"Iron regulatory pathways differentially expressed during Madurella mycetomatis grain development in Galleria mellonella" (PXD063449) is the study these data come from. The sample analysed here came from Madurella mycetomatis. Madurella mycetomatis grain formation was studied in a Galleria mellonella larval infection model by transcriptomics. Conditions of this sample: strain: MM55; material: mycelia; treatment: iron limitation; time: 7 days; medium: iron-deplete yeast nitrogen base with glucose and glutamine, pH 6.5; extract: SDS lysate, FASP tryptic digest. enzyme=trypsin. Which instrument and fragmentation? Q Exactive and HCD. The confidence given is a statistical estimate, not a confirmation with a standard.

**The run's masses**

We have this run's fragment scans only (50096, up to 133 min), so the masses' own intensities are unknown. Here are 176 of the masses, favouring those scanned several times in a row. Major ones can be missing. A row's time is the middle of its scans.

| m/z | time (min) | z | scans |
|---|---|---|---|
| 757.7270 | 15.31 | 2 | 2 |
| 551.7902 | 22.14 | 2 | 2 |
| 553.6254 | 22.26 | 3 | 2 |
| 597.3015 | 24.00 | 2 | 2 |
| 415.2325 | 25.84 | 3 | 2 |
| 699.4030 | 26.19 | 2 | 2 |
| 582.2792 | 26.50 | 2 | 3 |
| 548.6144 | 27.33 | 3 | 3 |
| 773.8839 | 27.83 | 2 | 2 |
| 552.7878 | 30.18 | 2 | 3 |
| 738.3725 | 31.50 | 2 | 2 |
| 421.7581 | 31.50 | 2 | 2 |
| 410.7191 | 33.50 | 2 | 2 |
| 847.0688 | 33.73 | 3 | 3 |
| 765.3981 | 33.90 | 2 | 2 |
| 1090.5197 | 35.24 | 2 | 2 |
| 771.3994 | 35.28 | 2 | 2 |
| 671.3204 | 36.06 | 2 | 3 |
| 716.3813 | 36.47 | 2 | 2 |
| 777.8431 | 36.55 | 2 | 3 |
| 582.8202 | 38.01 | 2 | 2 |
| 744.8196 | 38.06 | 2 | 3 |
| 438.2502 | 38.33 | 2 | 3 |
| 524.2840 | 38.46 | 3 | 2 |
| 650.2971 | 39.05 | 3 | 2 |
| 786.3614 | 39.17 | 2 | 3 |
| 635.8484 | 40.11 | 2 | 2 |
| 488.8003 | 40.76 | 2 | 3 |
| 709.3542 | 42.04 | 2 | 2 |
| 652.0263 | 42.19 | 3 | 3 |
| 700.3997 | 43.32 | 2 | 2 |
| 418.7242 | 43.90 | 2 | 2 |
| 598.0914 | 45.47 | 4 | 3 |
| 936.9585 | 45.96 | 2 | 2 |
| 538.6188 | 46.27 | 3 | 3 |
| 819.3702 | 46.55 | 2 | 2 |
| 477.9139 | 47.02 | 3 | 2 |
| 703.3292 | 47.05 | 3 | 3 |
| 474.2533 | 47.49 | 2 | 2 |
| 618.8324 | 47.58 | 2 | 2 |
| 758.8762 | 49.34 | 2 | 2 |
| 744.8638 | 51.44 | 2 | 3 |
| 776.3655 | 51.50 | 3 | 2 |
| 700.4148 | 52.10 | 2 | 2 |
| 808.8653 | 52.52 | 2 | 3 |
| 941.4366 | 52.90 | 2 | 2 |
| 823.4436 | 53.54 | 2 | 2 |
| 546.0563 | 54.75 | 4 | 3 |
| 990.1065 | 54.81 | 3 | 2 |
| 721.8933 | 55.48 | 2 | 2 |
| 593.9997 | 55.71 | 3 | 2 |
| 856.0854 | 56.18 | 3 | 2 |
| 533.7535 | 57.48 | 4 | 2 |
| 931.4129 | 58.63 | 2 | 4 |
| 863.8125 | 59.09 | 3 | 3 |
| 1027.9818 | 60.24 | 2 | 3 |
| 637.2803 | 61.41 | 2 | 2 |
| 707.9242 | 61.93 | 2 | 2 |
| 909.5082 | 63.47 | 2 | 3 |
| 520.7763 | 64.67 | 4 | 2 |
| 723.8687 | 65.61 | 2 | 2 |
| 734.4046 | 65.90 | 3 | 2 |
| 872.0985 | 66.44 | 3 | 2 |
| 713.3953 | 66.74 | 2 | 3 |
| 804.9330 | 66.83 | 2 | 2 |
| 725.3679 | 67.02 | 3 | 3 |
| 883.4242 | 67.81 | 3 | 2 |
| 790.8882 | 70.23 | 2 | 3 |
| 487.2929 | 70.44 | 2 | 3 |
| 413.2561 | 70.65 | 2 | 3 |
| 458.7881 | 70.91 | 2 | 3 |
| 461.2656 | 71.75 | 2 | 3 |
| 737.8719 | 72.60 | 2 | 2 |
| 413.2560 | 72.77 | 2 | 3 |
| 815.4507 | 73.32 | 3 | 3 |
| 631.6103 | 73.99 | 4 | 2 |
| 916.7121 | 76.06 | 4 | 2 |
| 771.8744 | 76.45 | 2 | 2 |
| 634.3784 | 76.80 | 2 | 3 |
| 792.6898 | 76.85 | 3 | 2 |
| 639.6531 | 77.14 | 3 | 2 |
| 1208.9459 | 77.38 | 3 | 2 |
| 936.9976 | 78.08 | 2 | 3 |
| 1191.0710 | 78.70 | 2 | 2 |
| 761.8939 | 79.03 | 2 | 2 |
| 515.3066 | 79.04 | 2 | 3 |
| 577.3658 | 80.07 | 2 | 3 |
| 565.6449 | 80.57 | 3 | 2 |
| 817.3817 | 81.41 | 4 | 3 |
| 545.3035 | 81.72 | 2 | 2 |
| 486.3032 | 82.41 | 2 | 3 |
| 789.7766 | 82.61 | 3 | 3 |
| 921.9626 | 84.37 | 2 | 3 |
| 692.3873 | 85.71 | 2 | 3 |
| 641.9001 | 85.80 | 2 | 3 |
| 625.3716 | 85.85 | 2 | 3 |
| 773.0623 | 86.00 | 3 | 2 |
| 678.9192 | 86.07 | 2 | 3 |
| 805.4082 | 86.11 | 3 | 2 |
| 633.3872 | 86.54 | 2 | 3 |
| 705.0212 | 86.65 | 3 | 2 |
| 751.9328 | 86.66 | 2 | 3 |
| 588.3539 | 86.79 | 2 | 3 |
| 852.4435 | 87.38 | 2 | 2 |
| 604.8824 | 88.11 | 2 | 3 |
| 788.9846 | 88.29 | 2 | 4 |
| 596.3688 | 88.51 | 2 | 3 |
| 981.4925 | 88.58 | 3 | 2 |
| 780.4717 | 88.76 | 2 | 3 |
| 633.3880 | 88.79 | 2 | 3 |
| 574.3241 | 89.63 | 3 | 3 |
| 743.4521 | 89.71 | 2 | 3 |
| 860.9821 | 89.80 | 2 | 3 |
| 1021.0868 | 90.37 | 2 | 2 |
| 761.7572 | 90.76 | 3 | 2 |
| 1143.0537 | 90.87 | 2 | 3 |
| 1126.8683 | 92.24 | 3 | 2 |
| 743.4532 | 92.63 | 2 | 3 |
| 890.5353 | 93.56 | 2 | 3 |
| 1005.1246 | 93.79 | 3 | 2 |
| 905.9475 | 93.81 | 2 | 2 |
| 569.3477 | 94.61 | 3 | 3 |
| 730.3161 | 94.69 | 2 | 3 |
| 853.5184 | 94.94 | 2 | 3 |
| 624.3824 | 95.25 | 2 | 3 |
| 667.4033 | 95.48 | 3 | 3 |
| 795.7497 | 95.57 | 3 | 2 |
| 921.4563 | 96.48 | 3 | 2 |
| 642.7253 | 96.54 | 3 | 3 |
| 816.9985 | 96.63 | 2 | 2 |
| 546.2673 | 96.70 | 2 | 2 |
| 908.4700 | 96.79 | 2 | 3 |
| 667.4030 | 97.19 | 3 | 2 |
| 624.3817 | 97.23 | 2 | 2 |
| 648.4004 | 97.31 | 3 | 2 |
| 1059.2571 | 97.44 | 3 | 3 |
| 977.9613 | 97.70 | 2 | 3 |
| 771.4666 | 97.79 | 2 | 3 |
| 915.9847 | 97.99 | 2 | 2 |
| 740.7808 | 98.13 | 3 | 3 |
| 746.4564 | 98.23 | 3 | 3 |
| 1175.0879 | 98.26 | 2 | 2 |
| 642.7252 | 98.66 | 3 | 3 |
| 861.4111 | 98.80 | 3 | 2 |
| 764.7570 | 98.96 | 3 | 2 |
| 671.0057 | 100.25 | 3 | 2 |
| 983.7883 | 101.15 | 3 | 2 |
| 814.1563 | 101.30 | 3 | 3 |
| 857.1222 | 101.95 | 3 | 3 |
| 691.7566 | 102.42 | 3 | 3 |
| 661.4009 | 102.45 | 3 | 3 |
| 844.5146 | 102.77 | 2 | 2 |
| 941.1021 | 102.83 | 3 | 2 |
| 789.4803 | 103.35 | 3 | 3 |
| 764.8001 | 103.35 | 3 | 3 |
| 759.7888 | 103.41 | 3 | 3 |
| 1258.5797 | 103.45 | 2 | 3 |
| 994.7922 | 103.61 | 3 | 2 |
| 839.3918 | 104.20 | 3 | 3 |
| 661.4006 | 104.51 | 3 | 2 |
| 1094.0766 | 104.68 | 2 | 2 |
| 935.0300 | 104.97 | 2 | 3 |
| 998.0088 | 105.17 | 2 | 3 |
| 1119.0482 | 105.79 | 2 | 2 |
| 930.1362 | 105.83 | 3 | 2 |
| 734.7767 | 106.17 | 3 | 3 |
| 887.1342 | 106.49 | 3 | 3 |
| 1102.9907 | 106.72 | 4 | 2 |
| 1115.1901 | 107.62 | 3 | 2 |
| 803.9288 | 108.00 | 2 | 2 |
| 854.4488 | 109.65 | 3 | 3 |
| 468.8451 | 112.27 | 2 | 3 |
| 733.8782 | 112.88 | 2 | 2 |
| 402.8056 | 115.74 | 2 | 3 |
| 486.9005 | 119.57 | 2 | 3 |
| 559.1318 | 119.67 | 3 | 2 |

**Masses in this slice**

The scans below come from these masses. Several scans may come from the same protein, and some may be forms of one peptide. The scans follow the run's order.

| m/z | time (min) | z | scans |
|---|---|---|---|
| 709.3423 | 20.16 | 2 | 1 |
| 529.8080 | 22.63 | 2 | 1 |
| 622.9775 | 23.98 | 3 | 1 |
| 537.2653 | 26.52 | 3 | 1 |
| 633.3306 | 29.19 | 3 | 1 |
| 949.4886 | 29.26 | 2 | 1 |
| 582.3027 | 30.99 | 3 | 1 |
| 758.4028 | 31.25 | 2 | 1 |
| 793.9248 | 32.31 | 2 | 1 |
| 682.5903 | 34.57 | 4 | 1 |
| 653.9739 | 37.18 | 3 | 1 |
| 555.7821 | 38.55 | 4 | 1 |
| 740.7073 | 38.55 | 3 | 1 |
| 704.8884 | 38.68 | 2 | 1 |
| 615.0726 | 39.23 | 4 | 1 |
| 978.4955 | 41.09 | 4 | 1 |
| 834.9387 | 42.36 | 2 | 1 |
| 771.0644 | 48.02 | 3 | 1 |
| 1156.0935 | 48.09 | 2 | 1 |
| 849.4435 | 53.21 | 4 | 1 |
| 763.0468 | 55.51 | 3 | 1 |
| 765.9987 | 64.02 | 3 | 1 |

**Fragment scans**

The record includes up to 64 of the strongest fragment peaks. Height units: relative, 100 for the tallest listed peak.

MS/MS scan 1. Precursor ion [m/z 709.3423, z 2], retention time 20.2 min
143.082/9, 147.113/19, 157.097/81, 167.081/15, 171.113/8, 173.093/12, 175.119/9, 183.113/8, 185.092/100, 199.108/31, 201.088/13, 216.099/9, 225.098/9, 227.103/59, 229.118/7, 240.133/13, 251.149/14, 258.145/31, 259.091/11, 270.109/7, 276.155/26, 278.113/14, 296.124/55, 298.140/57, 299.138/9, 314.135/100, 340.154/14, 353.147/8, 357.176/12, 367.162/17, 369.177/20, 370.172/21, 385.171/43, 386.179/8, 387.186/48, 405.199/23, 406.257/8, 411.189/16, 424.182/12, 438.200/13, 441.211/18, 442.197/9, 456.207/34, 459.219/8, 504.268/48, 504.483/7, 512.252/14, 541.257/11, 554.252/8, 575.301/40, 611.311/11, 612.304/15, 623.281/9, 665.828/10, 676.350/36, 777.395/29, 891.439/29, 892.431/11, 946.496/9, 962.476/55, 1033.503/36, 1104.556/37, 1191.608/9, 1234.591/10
Rank 1: SPEAAANTTAVEEK [99%]
Fragment assignments: internal AA (143.082) | y1 (147.113) | a2 (157.097) | b2-18 (167.081) | internal AV (171.113) | internal TA (173.093) | b2 (185.092) | internal PE-28 (199.108) | internal EA (201.088) | internal NT (216.099) | internal PE (227.103) | internal VE (229.118) | y2-18 (258.145) | internal EE (259.091) | y2 (276.155) | b3-18 (296.124) | internal PEA (298.140) | b3 (314.135) | a4 (357.176) | b4-18 (367.162) | internal PEAA (369.177) | b4 (385.171) | y3-18 (387.186) | y3 (405.199) | b5-18 (438.200) | b5 (456.207) | y4 (504.268) | internal PEAAAN (554.252) | y5 (575.301) | b7-18 (623.281) | y13^2 (665.828) | y6 (676.350) | y7 (777.395) | y8 (891.439) | y9 (962.476) | y10 (1033.503) | y11 (1104.556)

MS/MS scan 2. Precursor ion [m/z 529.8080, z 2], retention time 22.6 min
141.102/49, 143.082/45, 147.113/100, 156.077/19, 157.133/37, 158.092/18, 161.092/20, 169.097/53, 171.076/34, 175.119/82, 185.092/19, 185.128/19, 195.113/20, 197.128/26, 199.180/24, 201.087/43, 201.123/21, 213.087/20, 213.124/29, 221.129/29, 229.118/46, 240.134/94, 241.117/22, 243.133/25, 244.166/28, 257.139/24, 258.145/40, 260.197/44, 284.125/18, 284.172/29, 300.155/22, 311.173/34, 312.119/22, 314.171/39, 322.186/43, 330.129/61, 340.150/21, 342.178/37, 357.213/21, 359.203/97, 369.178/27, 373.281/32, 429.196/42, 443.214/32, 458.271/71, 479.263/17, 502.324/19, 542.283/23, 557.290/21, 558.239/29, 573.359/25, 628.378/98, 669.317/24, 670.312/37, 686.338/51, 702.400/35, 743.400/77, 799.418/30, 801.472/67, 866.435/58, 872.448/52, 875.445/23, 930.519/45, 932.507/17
Rank 1: KEVEAELLK [99%]
Fragment assignments: y1 (147.113) | b2-18 (240.134) | b2-17 (241.117) | b2 (258.145) | y2 (260.197) | internal VEA (300.155) | internal EAE-18 (312.119) | internal AEL (314.171) | internal EAE (330.129) | b3 (357.213) | y3 (373.281) | internal EVEA (429.196) | internal EAEL (443.214) | y4 (502.324) | b5 (557.290) | y5 (573.359) | b6-17 (669.317) | b6 (686.338) | y6 (702.400) | b7 (799.418) | y7 (801.472) | y8 (930.519)
Looks chimeric with: STEDGIVPSR, 2+, precursor 530.77. Ions: y1 (175.119) | y3 (359.203) | y4 (458.271) | y6 (628.378) | y7 (743.400) | y8 (872.448)

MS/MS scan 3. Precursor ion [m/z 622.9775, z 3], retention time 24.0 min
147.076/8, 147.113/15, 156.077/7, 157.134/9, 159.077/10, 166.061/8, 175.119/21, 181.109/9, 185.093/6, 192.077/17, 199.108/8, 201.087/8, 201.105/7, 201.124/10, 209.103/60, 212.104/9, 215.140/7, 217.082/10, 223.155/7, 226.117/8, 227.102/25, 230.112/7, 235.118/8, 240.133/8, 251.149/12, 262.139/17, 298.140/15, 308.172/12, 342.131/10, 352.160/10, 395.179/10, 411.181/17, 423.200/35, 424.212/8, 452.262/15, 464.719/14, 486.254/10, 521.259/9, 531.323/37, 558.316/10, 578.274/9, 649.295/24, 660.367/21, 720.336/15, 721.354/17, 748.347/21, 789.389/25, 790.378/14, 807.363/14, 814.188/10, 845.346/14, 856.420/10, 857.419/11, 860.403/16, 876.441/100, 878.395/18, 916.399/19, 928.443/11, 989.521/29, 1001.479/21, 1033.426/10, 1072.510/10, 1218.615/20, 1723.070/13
Rank 1: AHVDPEASAISEEVREK [99%]
Fragment assignments: y1 (147.113) | internal AS (159.077) | a2 (181.109) | internal PE-28 (199.108) | internal EA (201.087) | internal IS (201.124) | b2 (209.103) | b4^2 (212.104) | internal SE (217.082) | internal PE (227.102) | internal ASA (230.112) | internal PEA (298.140) | b3 (308.172) | internal DPE (342.131) | internal HVD (352.160) | b8-18^2 (395.179) | b4 (423.200) | y8-18^2 (486.254) | y4 (531.323) | b6 (649.295) | y5 (660.367) | b7 (720.336) | b8 (807.363) | b9-18 (860.403) | y7 (876.441) | b9 (878.395) | y8 (989.521) | y11 (1218.615)

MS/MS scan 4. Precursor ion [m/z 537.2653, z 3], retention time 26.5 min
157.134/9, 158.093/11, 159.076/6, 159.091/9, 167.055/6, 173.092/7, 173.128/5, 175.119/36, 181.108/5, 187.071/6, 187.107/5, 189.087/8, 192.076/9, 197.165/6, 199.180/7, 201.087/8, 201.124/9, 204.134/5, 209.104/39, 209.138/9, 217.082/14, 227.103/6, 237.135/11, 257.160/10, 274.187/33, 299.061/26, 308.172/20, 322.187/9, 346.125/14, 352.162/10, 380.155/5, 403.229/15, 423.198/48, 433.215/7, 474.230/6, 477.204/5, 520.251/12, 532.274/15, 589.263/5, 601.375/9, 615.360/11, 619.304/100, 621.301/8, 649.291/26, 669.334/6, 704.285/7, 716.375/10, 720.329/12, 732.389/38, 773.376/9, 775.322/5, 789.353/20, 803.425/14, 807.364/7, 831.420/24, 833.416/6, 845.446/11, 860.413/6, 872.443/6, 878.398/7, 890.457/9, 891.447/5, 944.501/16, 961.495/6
Relative to scan 3, the neutral mass is about 257.14 Da lighter. Recurring here: scan 3's b2, b3, b4, b6, b7, b8 and b9. Shifted by that mass: scan 3's y4 to 274.187 (y2 here), y5 to 403.229 (y3 here), y7 to 619.304 (y5 here), y8 to 732.389 (y6 here), y11 to 961.495 (y9 here).
Rank 1: AHVDPEASAISEEVR [99%]
Fragment assignments: y1-17 (158.093) | internal AS (159.076) | internal EA-28 (173.092) | internal IS-28 (173.128) | y1 (175.119) | a2 (181.108) | internal SE-28 (189.087) | internal EA (201.087) | internal IS (201.124) | b2 (209.104) | internal HV-28 (209.138) | internal SE (217.082) | internal PE (227.103) | internal HV (237.135) | y2-17 (257.160) | y2 (274.187) | b3 (308.172) | internal SEE (346.125) | internal HVD (352.162) | y3 (403.229) | b4 (423.198) | b5 (520.251) | y4 (532.274) | y5 (619.304) | a6 (621.301) | b6 (649.291) | b7 (720.329) | y6 (732.389) | b8-18 (789.353) | y7 (803.425) | b8 (807.364) | y8-18 (872.443) | b9 (878.398) | y8 (890.457) | y9 (961.495)

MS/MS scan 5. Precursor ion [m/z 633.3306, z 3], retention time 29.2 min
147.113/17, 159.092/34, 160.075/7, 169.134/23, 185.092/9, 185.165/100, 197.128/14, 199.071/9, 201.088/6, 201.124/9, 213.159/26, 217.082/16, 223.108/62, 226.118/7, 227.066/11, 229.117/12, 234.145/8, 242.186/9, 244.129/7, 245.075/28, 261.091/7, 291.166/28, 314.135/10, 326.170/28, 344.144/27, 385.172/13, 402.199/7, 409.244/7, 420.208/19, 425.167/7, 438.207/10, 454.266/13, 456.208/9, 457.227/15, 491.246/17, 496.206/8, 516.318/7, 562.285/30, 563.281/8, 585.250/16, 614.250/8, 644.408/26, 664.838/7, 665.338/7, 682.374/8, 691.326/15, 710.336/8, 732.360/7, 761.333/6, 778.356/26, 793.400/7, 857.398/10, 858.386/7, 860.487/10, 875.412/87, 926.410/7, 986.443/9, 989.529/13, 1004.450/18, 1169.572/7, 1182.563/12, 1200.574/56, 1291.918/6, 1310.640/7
Rank 1: LVEDIKPVEPSEAAEGSK [99%]
Fragment assignments: y1 (147.113) | internal PV-28 (169.134) | internal PS (185.092) | a2 (185.165) | internal PV (197.128) | internal SE-18 (199.071) | internal EA (201.088) | internal VE-28 (201.124) | b2 (213.159) | internal SE (217.082) | internal ED-18 (227.066) | internal VE (229.117) | y2 (234.145) | internal IK (242.186) | internal ED (245.075) | y3 (291.166) | internal EPS (314.135) | internal PVE (326.170) | internal VED (344.144) | internal PSEA (385.172) | y4-18 (402.199) | y4 (420.208) | y9^2 (438.207) | internal DIKP (454.266) | internal PSEAA (456.208) | b4 (457.227) | y5 (491.246) | y6 (562.285) | internal PSEAAE (585.250) | y13^2 (664.838) | y13^2 13C (665.338) | y7 (691.326) | y8-17 (761.333) | y8 (778.356) | y9-18 (857.398) | y9-17 (858.386) | y9 (875.412) | y10-18 (986.443) | y10 (1004.450) | y12-18 (1182.563) | y12 (1200.574)

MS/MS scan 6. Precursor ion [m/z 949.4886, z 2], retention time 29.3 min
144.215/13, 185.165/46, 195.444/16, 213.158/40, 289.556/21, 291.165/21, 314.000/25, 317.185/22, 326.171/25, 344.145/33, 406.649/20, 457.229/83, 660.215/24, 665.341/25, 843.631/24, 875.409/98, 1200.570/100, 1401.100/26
Same neutral mass as scan 5, at another charge and at about the same time. The peaks in common include that scan's b2, b4, y3, y9 and y12.
Rank 1: LVEDIKPVEPSEAAEGSK [90%]
Fragment assignments: a2 (185.165) | b2 (213.158) | y3 (291.165) | internal PVE (326.171) | internal VED (344.145) | b4 (457.229) | y9 (875.409) | y12 (1200.570)

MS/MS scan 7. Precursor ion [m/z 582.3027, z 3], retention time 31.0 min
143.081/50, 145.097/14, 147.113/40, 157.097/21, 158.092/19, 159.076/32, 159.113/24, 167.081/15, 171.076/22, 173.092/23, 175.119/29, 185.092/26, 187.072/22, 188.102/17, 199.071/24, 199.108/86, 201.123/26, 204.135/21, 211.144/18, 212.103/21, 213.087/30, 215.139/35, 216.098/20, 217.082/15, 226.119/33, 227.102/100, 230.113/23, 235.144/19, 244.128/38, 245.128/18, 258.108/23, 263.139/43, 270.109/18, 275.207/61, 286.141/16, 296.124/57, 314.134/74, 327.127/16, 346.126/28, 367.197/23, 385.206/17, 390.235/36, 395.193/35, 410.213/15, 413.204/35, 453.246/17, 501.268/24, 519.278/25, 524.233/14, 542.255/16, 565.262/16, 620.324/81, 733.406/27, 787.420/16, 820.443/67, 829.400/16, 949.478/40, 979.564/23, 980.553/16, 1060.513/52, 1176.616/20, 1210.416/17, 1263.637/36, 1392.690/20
Rank 1: AALPESVQESITEDKK [99%]
Fragment assignments: b2 (143.081) | y1 (147.113) | y2 (275.207) | internal PES-18 (296.124) | internal PES (314.134) | internal TED (346.126) | y3 (390.235) | internal PESV (413.204) | y4-18 (501.268) | y4 (519.278) | y5 (620.324) | y6 (733.406) | y7 (820.443) | y8 (949.478) | y9-17 (1060.513) | y10 (1176.616) | y11 (1263.637) | y12 (1392.690)

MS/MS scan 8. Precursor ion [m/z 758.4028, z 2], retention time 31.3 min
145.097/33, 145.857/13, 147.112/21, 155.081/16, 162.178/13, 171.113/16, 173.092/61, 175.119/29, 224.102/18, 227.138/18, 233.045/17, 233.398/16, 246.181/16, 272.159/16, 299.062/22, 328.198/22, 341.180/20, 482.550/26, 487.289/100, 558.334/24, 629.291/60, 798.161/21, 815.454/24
Rank 1: TAVATDAATNLPGSVK [90%]
Fragment assignments: a2 (145.097) | y1 (147.112) | b2-18 (155.081) | internal AV (171.113) | b2 (173.092) | y2 (246.181) | b3 (272.159) | internal PGSV (341.180) | y5 (487.289) | y8 (815.454)

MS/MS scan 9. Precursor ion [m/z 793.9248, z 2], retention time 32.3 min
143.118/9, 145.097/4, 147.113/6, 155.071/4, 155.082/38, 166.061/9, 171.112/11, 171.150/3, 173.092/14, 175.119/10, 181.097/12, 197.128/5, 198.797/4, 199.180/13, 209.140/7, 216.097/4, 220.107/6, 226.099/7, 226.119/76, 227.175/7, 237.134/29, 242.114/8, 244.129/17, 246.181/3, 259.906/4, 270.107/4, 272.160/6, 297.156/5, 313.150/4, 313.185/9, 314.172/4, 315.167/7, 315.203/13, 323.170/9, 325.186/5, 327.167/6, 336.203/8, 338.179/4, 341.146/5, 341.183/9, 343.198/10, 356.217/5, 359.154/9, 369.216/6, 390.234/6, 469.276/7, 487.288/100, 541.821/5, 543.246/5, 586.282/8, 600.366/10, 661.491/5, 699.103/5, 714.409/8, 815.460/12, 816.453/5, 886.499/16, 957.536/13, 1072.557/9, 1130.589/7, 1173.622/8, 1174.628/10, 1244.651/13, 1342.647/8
Compared with scan 8, the neutral mass is about 71.04 Da heavier. Recurring here: that scan's y1, y2, y5 and y8. Moved by the same mass: scan 8's b2 to 244.129 (b3 here), b3 to 343.198 (b4 here).
Rank 1: ATAVATDAATNLPGSVK [99%]
Fragment assignments: internal AV-28 (143.118) | a2 (145.097) | y1 (147.113) | b2-18 (155.082) | internal AV (171.112) | b2 (173.092) | internal TN (216.097) | b3-18 (226.119) | internal PGS (242.114) | b3 (244.129) | y2 (246.181) | internal TAV (272.160) | y3-18 (315.203) | b4-18 (325.186) | internal PGSV (341.183) | b4 (343.198) | internal ATDA (359.154) | y4 (390.234) | y5-18 (469.276) | y5 (487.288) | y6 (600.366) | y7 (714.409) | y8 (815.460) | y9 (886.499) | y10 (957.536) | y11 (1072.557) | y12 (1173.622) | y12 13C (1174.628) | y13 (1244.651)

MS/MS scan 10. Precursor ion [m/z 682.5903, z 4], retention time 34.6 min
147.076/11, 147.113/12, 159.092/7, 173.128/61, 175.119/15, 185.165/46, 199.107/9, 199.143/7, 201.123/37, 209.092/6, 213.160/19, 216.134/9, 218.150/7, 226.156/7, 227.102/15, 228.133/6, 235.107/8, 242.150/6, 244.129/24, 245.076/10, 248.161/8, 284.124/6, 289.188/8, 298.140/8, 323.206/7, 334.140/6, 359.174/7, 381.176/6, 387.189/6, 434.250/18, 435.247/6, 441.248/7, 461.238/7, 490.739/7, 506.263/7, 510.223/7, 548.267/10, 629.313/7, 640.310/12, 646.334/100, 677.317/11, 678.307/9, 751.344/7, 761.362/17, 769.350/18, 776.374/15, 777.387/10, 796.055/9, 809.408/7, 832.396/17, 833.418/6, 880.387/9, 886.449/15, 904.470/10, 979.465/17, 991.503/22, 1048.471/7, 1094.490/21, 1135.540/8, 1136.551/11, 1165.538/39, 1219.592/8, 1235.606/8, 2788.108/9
Rank 1: IVEPPKAMDEPEATEVSKVESGDAAK [90%]
Fragment assignments: y1 (147.113) | a2 (185.165) | y2-17 (201.123) | b2 (213.160) | y2 (218.150) | y3 (289.188) | internal PEA (298.140) | internal PPK (323.206) | y4-17 (387.189) | y5 (461.238) | y6 (548.267) | internal PPKAMD (640.310) | y7 (677.317) | y8 (776.374) | y23^3 (796.055) | y16^2 (809.408) | y9-18 (886.449) | y9 (904.470) | y10 (991.503) | y22-17^2 (1136.551)

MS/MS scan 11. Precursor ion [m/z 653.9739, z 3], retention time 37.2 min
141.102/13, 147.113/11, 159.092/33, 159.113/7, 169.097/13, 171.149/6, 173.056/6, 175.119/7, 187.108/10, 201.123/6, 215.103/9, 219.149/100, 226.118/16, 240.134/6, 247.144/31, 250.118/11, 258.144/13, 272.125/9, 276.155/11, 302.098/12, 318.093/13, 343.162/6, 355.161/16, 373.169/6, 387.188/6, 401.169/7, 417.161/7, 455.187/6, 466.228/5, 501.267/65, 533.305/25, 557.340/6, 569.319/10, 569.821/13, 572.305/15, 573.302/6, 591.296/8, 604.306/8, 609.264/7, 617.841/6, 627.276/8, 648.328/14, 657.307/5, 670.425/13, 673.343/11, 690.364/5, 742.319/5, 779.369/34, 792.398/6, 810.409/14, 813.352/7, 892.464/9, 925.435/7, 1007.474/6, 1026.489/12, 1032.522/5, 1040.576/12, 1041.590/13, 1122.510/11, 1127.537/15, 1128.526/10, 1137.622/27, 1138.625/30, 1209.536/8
Rank 1: FVVDGEWTTDHTAPQEK [99%]
Fragment assignments: internal AP-28 (141.102) | y1 (147.113) | immonium W (159.092) | internal AP (169.097) | internal DG (173.056) | internal VD-28 (187.108) | internal VD (215.103) | a2 (219.149) | internal PQ (226.118) | b2 (247.144) | y2-18 (258.144) | internal VDG (272.125) | y2 (276.155) | internal DGE (302.098) | internal PQE (355.161) | y3-17 (387.188) | internal VDGE (401.169) | internal TTDH (455.187) | y4 (501.267) | y5 (572.305) | y11^2 (657.307) | y6 (673.343) | y7-18 (792.398) | y7 (810.409) | y8 (925.435) | y9 (1026.489) | y10 (1127.537)

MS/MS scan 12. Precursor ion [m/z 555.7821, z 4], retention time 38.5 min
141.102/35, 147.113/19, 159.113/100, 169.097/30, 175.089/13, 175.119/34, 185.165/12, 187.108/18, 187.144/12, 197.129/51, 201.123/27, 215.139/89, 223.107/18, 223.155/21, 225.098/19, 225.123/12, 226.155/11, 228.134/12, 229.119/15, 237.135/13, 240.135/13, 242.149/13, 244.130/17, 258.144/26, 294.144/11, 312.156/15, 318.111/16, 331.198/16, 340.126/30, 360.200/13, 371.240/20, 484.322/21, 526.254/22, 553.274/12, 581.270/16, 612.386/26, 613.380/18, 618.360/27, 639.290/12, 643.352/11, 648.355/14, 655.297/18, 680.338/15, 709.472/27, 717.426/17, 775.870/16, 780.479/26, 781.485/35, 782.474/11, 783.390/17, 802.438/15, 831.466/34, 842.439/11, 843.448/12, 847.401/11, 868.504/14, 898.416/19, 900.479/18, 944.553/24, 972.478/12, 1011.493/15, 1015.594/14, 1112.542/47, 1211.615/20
Rank 1: EISVGAIDSHVTLDKESYEK [90%]
Fragment assignments: y1 (147.113) | a2 (215.139) | b2-18 (225.123) | internal VGA (228.134) | internal GAI (242.149) | internal SVG (244.130) | y2-18 (258.144) | b3-18 (312.156) | internal DSH (340.126) | y4 (526.254) | y5 (655.297) | y13^2 (775.870) | y6 (783.390) | y7 (898.416) | y8 (1011.493) | y9 (1112.542) | y10 (1211.615)

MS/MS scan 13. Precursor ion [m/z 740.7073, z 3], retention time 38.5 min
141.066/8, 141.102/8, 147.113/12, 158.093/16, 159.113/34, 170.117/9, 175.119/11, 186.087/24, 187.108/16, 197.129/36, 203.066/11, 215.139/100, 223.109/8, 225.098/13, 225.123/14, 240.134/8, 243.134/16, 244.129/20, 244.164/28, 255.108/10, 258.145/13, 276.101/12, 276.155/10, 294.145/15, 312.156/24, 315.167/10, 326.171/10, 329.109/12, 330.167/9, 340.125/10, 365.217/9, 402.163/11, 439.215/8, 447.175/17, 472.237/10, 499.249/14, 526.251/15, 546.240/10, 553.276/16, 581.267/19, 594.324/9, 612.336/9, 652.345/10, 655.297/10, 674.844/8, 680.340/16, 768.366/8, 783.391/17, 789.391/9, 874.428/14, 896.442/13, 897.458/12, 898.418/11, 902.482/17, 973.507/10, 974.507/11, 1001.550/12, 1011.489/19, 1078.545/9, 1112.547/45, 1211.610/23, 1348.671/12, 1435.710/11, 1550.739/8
The same neutral mass as scan 12, in a different charge state and at about the same time. Shared peaks include that scan's y1, y4, y5, y6, y7, y8, y9 and y10.
Rank 1: EISVGAIDSHVTLDKESYEK [99%]
Fragment assignments: y1 (147.113) | internal SV-28 (159.113) | internal SV (187.108) | internal DS (203.066) | a2 (215.139) | internal SH (225.098) | b2-18 (225.123) | b2 (243.134) | internal DK (244.129) | y2-18 (258.145) | y2 (276.155) | b3-18 (312.156) | internal SVGA (315.167) | b3 (330.167) | internal DSH (340.125) | y3 (439.215) | y4 (526.251) | y5 (655.297) | y11^2 (674.844) | y6 (783.391) | y16^2 (896.442) | y7 (898.418) | y8 (1011.489) | y9 (1112.547) | y10 (1211.610) | y11 (1348.671) | y12 (1435.710) | y13 (1550.739)

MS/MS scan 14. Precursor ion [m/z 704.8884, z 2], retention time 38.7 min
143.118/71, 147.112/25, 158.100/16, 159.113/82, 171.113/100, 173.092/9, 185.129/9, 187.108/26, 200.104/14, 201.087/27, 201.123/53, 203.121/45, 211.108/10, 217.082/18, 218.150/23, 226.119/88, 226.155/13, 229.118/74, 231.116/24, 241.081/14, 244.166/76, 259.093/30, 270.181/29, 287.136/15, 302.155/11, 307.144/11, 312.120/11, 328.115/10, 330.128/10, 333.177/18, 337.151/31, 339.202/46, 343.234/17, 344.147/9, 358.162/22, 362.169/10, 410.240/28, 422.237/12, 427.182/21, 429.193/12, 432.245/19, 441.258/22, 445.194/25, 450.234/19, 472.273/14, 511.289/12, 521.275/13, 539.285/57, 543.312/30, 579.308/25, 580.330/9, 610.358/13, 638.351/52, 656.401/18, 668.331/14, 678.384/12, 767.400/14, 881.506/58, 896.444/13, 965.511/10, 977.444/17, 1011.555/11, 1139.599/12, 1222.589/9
Rank 1: AVVEEPQIAEVPK [99%]
Fragment assignments: a2 (143.118) | y1 (147.112) | b2 (171.113) | y2-18 (226.155) | y2 (244.166) | b3 (270.181) | internal PQI (339.202) | y3 (343.234) | internal VEE (358.162) | internal PQIA (410.240) | y8-18^2 (432.245) | y8^2 (441.258) | y4 (472.273) | internal PQIAE (539.285) | y5 (543.312) | internal PQIAEV (638.351) | y6 (656.401) | y8 (881.506) | y10 (1139.599)

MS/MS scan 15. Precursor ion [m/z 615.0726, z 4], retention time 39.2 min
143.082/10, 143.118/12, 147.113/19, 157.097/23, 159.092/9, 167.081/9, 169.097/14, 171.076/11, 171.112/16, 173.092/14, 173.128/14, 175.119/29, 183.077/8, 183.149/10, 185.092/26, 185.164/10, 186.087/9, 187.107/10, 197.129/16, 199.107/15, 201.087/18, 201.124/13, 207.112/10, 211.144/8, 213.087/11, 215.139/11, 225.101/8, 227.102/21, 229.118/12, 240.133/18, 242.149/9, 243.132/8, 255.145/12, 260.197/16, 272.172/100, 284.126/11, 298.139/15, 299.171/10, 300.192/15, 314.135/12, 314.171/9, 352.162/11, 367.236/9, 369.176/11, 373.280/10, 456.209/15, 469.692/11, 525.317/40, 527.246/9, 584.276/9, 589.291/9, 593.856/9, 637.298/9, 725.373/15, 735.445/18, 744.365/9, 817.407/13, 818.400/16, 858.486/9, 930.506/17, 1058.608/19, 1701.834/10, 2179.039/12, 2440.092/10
Compared with scan 1, the neutral mass is about 1039.59 Da heavier. The peaks in common include that scan's b2, b3, b5 and y1.
Rank 1: SPEAAANTTAVEEKKEVEAELLK [99%]
Fragment assignments: y1 (147.113) | a2 (157.097) | b2-18 (167.081) | b2 (185.092) | y2 (260.197) | internal PEA (298.139) | b3 (314.135) | internal AEL (314.171) | internal PEAA (369.176) | y3 (373.280) | b5 (456.209) | b6 (527.246) | y10^2 (593.856) | y8 (930.506) | y9 (1058.608)

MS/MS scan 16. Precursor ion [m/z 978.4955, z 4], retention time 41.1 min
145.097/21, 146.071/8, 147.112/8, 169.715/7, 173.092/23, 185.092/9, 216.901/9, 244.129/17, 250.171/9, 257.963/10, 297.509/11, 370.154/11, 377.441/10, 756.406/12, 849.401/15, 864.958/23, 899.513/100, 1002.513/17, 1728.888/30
Rank 1: TAATTALNSAHPDSTTTELAGAVPLEEKKEEAGDATLAK as its M+1 isotope [60%]; else something unlisted [40%]
Fragment assignments: a2 (145.097) | y1 (147.112) | b2 (173.092) | b3 (244.129) | y16^2 (864.958) | y16 (1728.888)

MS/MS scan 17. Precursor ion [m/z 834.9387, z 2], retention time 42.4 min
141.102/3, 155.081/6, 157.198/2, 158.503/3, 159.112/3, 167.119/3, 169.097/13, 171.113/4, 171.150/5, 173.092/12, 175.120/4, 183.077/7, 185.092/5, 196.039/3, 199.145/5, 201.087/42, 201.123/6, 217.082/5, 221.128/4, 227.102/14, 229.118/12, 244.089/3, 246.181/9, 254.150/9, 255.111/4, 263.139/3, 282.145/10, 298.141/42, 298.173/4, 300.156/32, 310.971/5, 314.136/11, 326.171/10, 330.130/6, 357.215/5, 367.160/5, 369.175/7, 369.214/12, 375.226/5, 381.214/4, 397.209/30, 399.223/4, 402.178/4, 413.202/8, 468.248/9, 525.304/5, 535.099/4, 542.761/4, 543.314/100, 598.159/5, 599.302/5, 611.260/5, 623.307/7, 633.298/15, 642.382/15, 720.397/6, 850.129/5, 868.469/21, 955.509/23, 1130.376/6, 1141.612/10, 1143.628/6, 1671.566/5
Rank 1: EAVVESVSPEVPAEVK [99%]
Fragment assignments: internal PA-28 (141.102) | internal PA (169.097) | internal AV (171.113) | internal VV-28 (171.150) | a2 (173.092) | b2-18 (183.077) | internal SP (185.092) | internal VV (199.145) | b2 (201.087) | internal VE-28 (201.123) | internal ES (217.082) | internal PE (227.102) | internal VE (229.118) | y2 (246.181) | b3-18 (282.145) | internal PAE (298.141) | b3 (300.156) | internal SPE (314.136) | internal PEV (326.171) | y3-18 (357.215) | y3 (375.226) | b4-18 (381.214) | internal EVPA (397.209) | b4 (399.223) | internal VSPE (413.202) | y5-18 (525.304) | y5 (543.314) | internal PEVPAE (623.307) | y6 (642.382) | y8 (868.469) | y9 (955.509) | y11 (1141.612)

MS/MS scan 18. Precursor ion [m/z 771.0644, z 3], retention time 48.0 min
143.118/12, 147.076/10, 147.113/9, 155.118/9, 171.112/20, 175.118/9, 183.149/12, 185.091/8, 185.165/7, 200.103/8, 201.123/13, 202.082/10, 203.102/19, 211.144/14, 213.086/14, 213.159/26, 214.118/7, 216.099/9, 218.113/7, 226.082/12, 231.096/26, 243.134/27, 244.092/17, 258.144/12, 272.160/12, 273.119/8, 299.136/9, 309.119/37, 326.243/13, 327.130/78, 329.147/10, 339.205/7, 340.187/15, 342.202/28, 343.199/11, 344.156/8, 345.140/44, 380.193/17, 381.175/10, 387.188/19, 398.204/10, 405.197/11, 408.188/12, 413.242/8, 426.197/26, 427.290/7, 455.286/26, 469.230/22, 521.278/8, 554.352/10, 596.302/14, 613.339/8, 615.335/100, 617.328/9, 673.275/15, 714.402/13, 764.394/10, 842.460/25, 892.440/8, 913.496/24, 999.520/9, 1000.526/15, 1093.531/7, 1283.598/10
Rank 1: AVVNSAAPDSSSAQLAGAVPLEEK [90%]
Fragment assignments: a2 (143.118) | y1 (147.113) | b2 (171.112) | internal AGA (200.103) | y3^2 (203.102) | y2-18 (258.144) | internal NSA (273.119) | internal PLE (340.187) | internal NSAA (344.156) | y3-18 (387.188) | y3 (405.197) | internal PLEE (469.230) | b7-17 (596.302) | y5 (615.335) | y6 (714.402) | y8 (842.460) | y9 (913.496)

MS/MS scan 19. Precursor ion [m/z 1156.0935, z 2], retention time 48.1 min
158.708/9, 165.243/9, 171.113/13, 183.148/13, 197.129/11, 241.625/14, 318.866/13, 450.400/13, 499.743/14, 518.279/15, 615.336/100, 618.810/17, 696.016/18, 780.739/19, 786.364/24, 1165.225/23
Rank 1: AVVNSAAPDSSSAQLAGAVPLEEK [60%]; else something unlisted [40%]
Fragment assignments: b2 (171.113) | y4 (518.279) | y5 (615.336)

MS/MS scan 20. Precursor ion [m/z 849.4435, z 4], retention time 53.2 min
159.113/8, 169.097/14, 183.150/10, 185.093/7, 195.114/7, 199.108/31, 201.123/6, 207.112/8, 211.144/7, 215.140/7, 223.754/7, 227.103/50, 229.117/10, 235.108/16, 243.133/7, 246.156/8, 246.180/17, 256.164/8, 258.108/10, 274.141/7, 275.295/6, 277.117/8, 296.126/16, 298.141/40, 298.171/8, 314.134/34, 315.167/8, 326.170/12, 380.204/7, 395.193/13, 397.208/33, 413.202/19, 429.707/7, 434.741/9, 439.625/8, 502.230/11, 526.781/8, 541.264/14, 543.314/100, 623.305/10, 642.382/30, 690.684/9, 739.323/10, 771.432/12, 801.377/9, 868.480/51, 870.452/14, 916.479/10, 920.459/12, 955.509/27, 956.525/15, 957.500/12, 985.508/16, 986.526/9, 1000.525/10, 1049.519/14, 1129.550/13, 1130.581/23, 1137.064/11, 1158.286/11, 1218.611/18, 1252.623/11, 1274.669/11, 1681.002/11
Relative to scan 17, this peptide measures about 1725.88 Da heavier. Shared peaks include that scan's y2, y5, y6, y8 and y9.
Rank 1: AALPESVQESITEDKKEAVVESVSPEVPAEVK [60%]; else something unlisted [40%]
Fragment assignments: y2 (246.180) | b3 (256.164) | internal SVS (274.141) | internal PES-18 (296.126) | internal PAE (298.141) | internal PES (314.134) | internal SVQ (315.167) | internal PEV (326.170) | internal EVPA (397.208) | internal PESV (413.202) | y8^2 (434.741) | internal PESVQ (541.264) | y5 (543.314) | internal PEVPAE (623.305) | y6 (642.382) | y7 (771.432) | y8 (868.480) | y9 (955.509) | y12-18 (1252.623)

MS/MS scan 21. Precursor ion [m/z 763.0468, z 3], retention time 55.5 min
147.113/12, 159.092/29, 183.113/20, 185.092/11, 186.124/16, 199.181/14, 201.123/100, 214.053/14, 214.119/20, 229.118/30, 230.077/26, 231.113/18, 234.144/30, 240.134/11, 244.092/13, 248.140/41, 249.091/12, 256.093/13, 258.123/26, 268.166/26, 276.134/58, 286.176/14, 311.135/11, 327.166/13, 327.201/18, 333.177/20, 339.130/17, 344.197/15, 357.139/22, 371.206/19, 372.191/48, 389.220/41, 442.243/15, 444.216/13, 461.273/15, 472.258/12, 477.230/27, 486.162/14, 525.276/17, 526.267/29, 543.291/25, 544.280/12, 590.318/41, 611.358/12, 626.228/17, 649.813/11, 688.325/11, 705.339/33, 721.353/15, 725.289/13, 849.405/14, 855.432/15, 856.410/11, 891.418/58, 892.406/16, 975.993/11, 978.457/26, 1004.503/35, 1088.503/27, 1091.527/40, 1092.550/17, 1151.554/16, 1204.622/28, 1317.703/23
Rank 1: DLQGNDNNVLLLEQMEKGEK [99%]
Fragment assignments: y1 (147.113) | a2 (201.123) | b2 (229.118) | internal NVL (327.201) | y3 (333.177) | y4 (461.273) | y5 (590.318) | y6 (721.353) | y7 (849.405) | y8 (978.457) | y9 (1091.527) | y10 (1204.622) | y11 (1317.703)
Looks chimeric with: DGTTM(ox)LWDLNESK, 2+, precursor 763.35. Ions: y2 (234.144) | y4 (477.230) | y6 (705.339) | y7 (891.418) | y8 (1004.503)

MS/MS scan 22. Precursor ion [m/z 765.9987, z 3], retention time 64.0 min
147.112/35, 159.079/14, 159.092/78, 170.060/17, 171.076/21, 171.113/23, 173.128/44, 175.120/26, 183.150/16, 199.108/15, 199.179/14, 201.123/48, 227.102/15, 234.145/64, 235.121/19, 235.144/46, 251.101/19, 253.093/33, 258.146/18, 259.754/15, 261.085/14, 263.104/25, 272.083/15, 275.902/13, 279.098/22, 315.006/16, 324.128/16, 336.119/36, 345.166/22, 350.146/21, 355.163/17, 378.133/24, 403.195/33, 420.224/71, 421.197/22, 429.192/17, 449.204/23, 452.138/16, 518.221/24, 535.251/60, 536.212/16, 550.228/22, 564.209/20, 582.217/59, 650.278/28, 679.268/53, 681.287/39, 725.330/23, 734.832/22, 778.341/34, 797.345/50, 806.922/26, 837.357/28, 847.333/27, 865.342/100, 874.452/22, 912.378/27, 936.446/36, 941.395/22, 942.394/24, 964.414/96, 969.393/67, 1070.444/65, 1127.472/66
Rank 1: WPHDAEEVYVTGDFDDWSK [99%]
Fragment assignments: y1 (147.112) | immonium W (159.092) | internal VT-28 (173.128) | internal VT (201.123) | y2 (234.145) | internal PH (235.121) | internal HD (253.093) | internal VTG (258.146) | internal DF (263.104) | internal HDA (324.128) | internal PHD (350.146) | y3 (420.224) | b3 (421.197) | y4 (535.251) | internal PHDAE (550.228) | internal FDDW (564.209) | y5 (650.278) | internal PHDAEE (679.268) | y6 (797.345) | a7 (837.357) | b7-18 (847.333) | b7 (865.342) | y7 (912.378) | b8 (964.414) | y8 (969.393) | y9 (1070.444) | b9 (1127.472)

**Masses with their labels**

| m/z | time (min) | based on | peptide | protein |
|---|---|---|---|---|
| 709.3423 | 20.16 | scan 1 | SPEAAANTTAVEEK | Cruciform DNA-recognizing protein 1 (A0A175W4E6) |
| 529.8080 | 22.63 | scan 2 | KEVEAELLK | Cruciform DNA-recognizing protein 1 (A0A175W4E6) |
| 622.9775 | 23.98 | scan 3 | AHVDPEASAISEEVREK | Cruciform DNA-recognizing protein 1 (A0A175W4E6) |
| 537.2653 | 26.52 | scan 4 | AHVDPEASAISEEVR | Cruciform DNA-recognizing protein 1 (A0A175W4E6) |
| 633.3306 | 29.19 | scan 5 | LVEDIKPVEPSEAAEGSK | Cruciform DNA-recognizing protein 1 (A0A175W4E6) |
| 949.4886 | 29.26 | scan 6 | LVEDIKPVEPSEAAEGSK | Cruciform DNA-recognizing protein 1 (A0A175W4E6) |
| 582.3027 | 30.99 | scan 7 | AALPESVQESITEDKK | Cruciform DNA-recognizing protein 1 (A0A175W4E6) |
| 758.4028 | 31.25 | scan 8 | TAVATDAATNLPGSVK | Cruciform DNA-recognizing protein 1 (A0A175W4E6) |
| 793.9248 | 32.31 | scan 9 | ATAVATDAATNLPGSVK | Cruciform DNA-recognizing protein 1 (A0A175W4E6) |
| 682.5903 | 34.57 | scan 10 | IVEPPKAMDEPEATEVSKVESGDAAK | Cruciform DNA-recognizing protein 1 (A0A175W4E6) |
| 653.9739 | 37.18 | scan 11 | FVVDGEWTTDHTAPQEK | Cruciform DNA-recognizing protein 1 (A0A175W4E6) |
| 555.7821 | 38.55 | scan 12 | EISVGAIDSHVTLDKESYEK | Cruciform DNA-recognizing protein 1 (A0A175W4E6) |
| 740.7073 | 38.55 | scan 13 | EISVGAIDSHVTLDKESYEK | Cruciform DNA-recognizing protein 1 (A0A175W4E6) |
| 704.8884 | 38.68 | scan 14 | AVVEEPQIAEVPK | Cruciform DNA-recognizing protein 1 (A0A175W4E6) |
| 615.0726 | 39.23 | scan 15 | SPEAAANTTAVEEKKEVEAELLK | Cruciform DNA-recognizing protein 1 (A0A175W4E6) |
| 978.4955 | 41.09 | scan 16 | TAATTALNSAHPDSTTTELAGAVPLEEKKEEAGDATLAK as its M+1 isotope (uncertain) | Cruciform DNA-recognizing protein 1 (A0A175W4E6), if the peptide is right |
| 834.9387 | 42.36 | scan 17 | EAVVESVSPEVPAEVK | Cruciform DNA-recognizing protein 1 (A0A175W4E6) |
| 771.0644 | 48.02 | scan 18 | AVVNSAAPDSSSAQLAGAVPLEEK | Cruciform DNA-recognizing protein 1 (A0A175W4E6) |
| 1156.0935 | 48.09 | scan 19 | AVVNSAAPDSSSAQLAGAVPLEEK (uncertain) | Cruciform DNA-recognizing protein 1 (A0A175W4E6), if the peptide is right |
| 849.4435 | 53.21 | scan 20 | AALPESVQESITEDKKEAVVESVSPEVPAEVK (uncertain) | Cruciform DNA-recognizing protein 1 (A0A175W4E6), if the peptide is right |
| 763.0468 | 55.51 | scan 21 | DLQGNDNNVLLLEQMEKGEK | Cruciform DNA-recognizing protein 1 (A0A175W4E6) |
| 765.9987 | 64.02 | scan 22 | WPHDAEEVYVTGDFDDWSK | Cruciform DNA-recognizing protein 1 (A0A175W4E6) |

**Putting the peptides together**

- Scans 1, 2, 3, 4, 5, 6, 7, 8, 9, 10, 11, 12, 13, 14, 15, 17, 18, 21 and 22: 17 peptides of Cruciform DNA-recognizing protein 1 (MMYC01_205789, A0A175W4E6). These scans cover residues 8-26, 54-90, 130-153, 206-225, 293-309, 381-429, 438-460, 487-499 and 559-602 of its 669 residues. Scans 16, 19 and 20 may belong here too.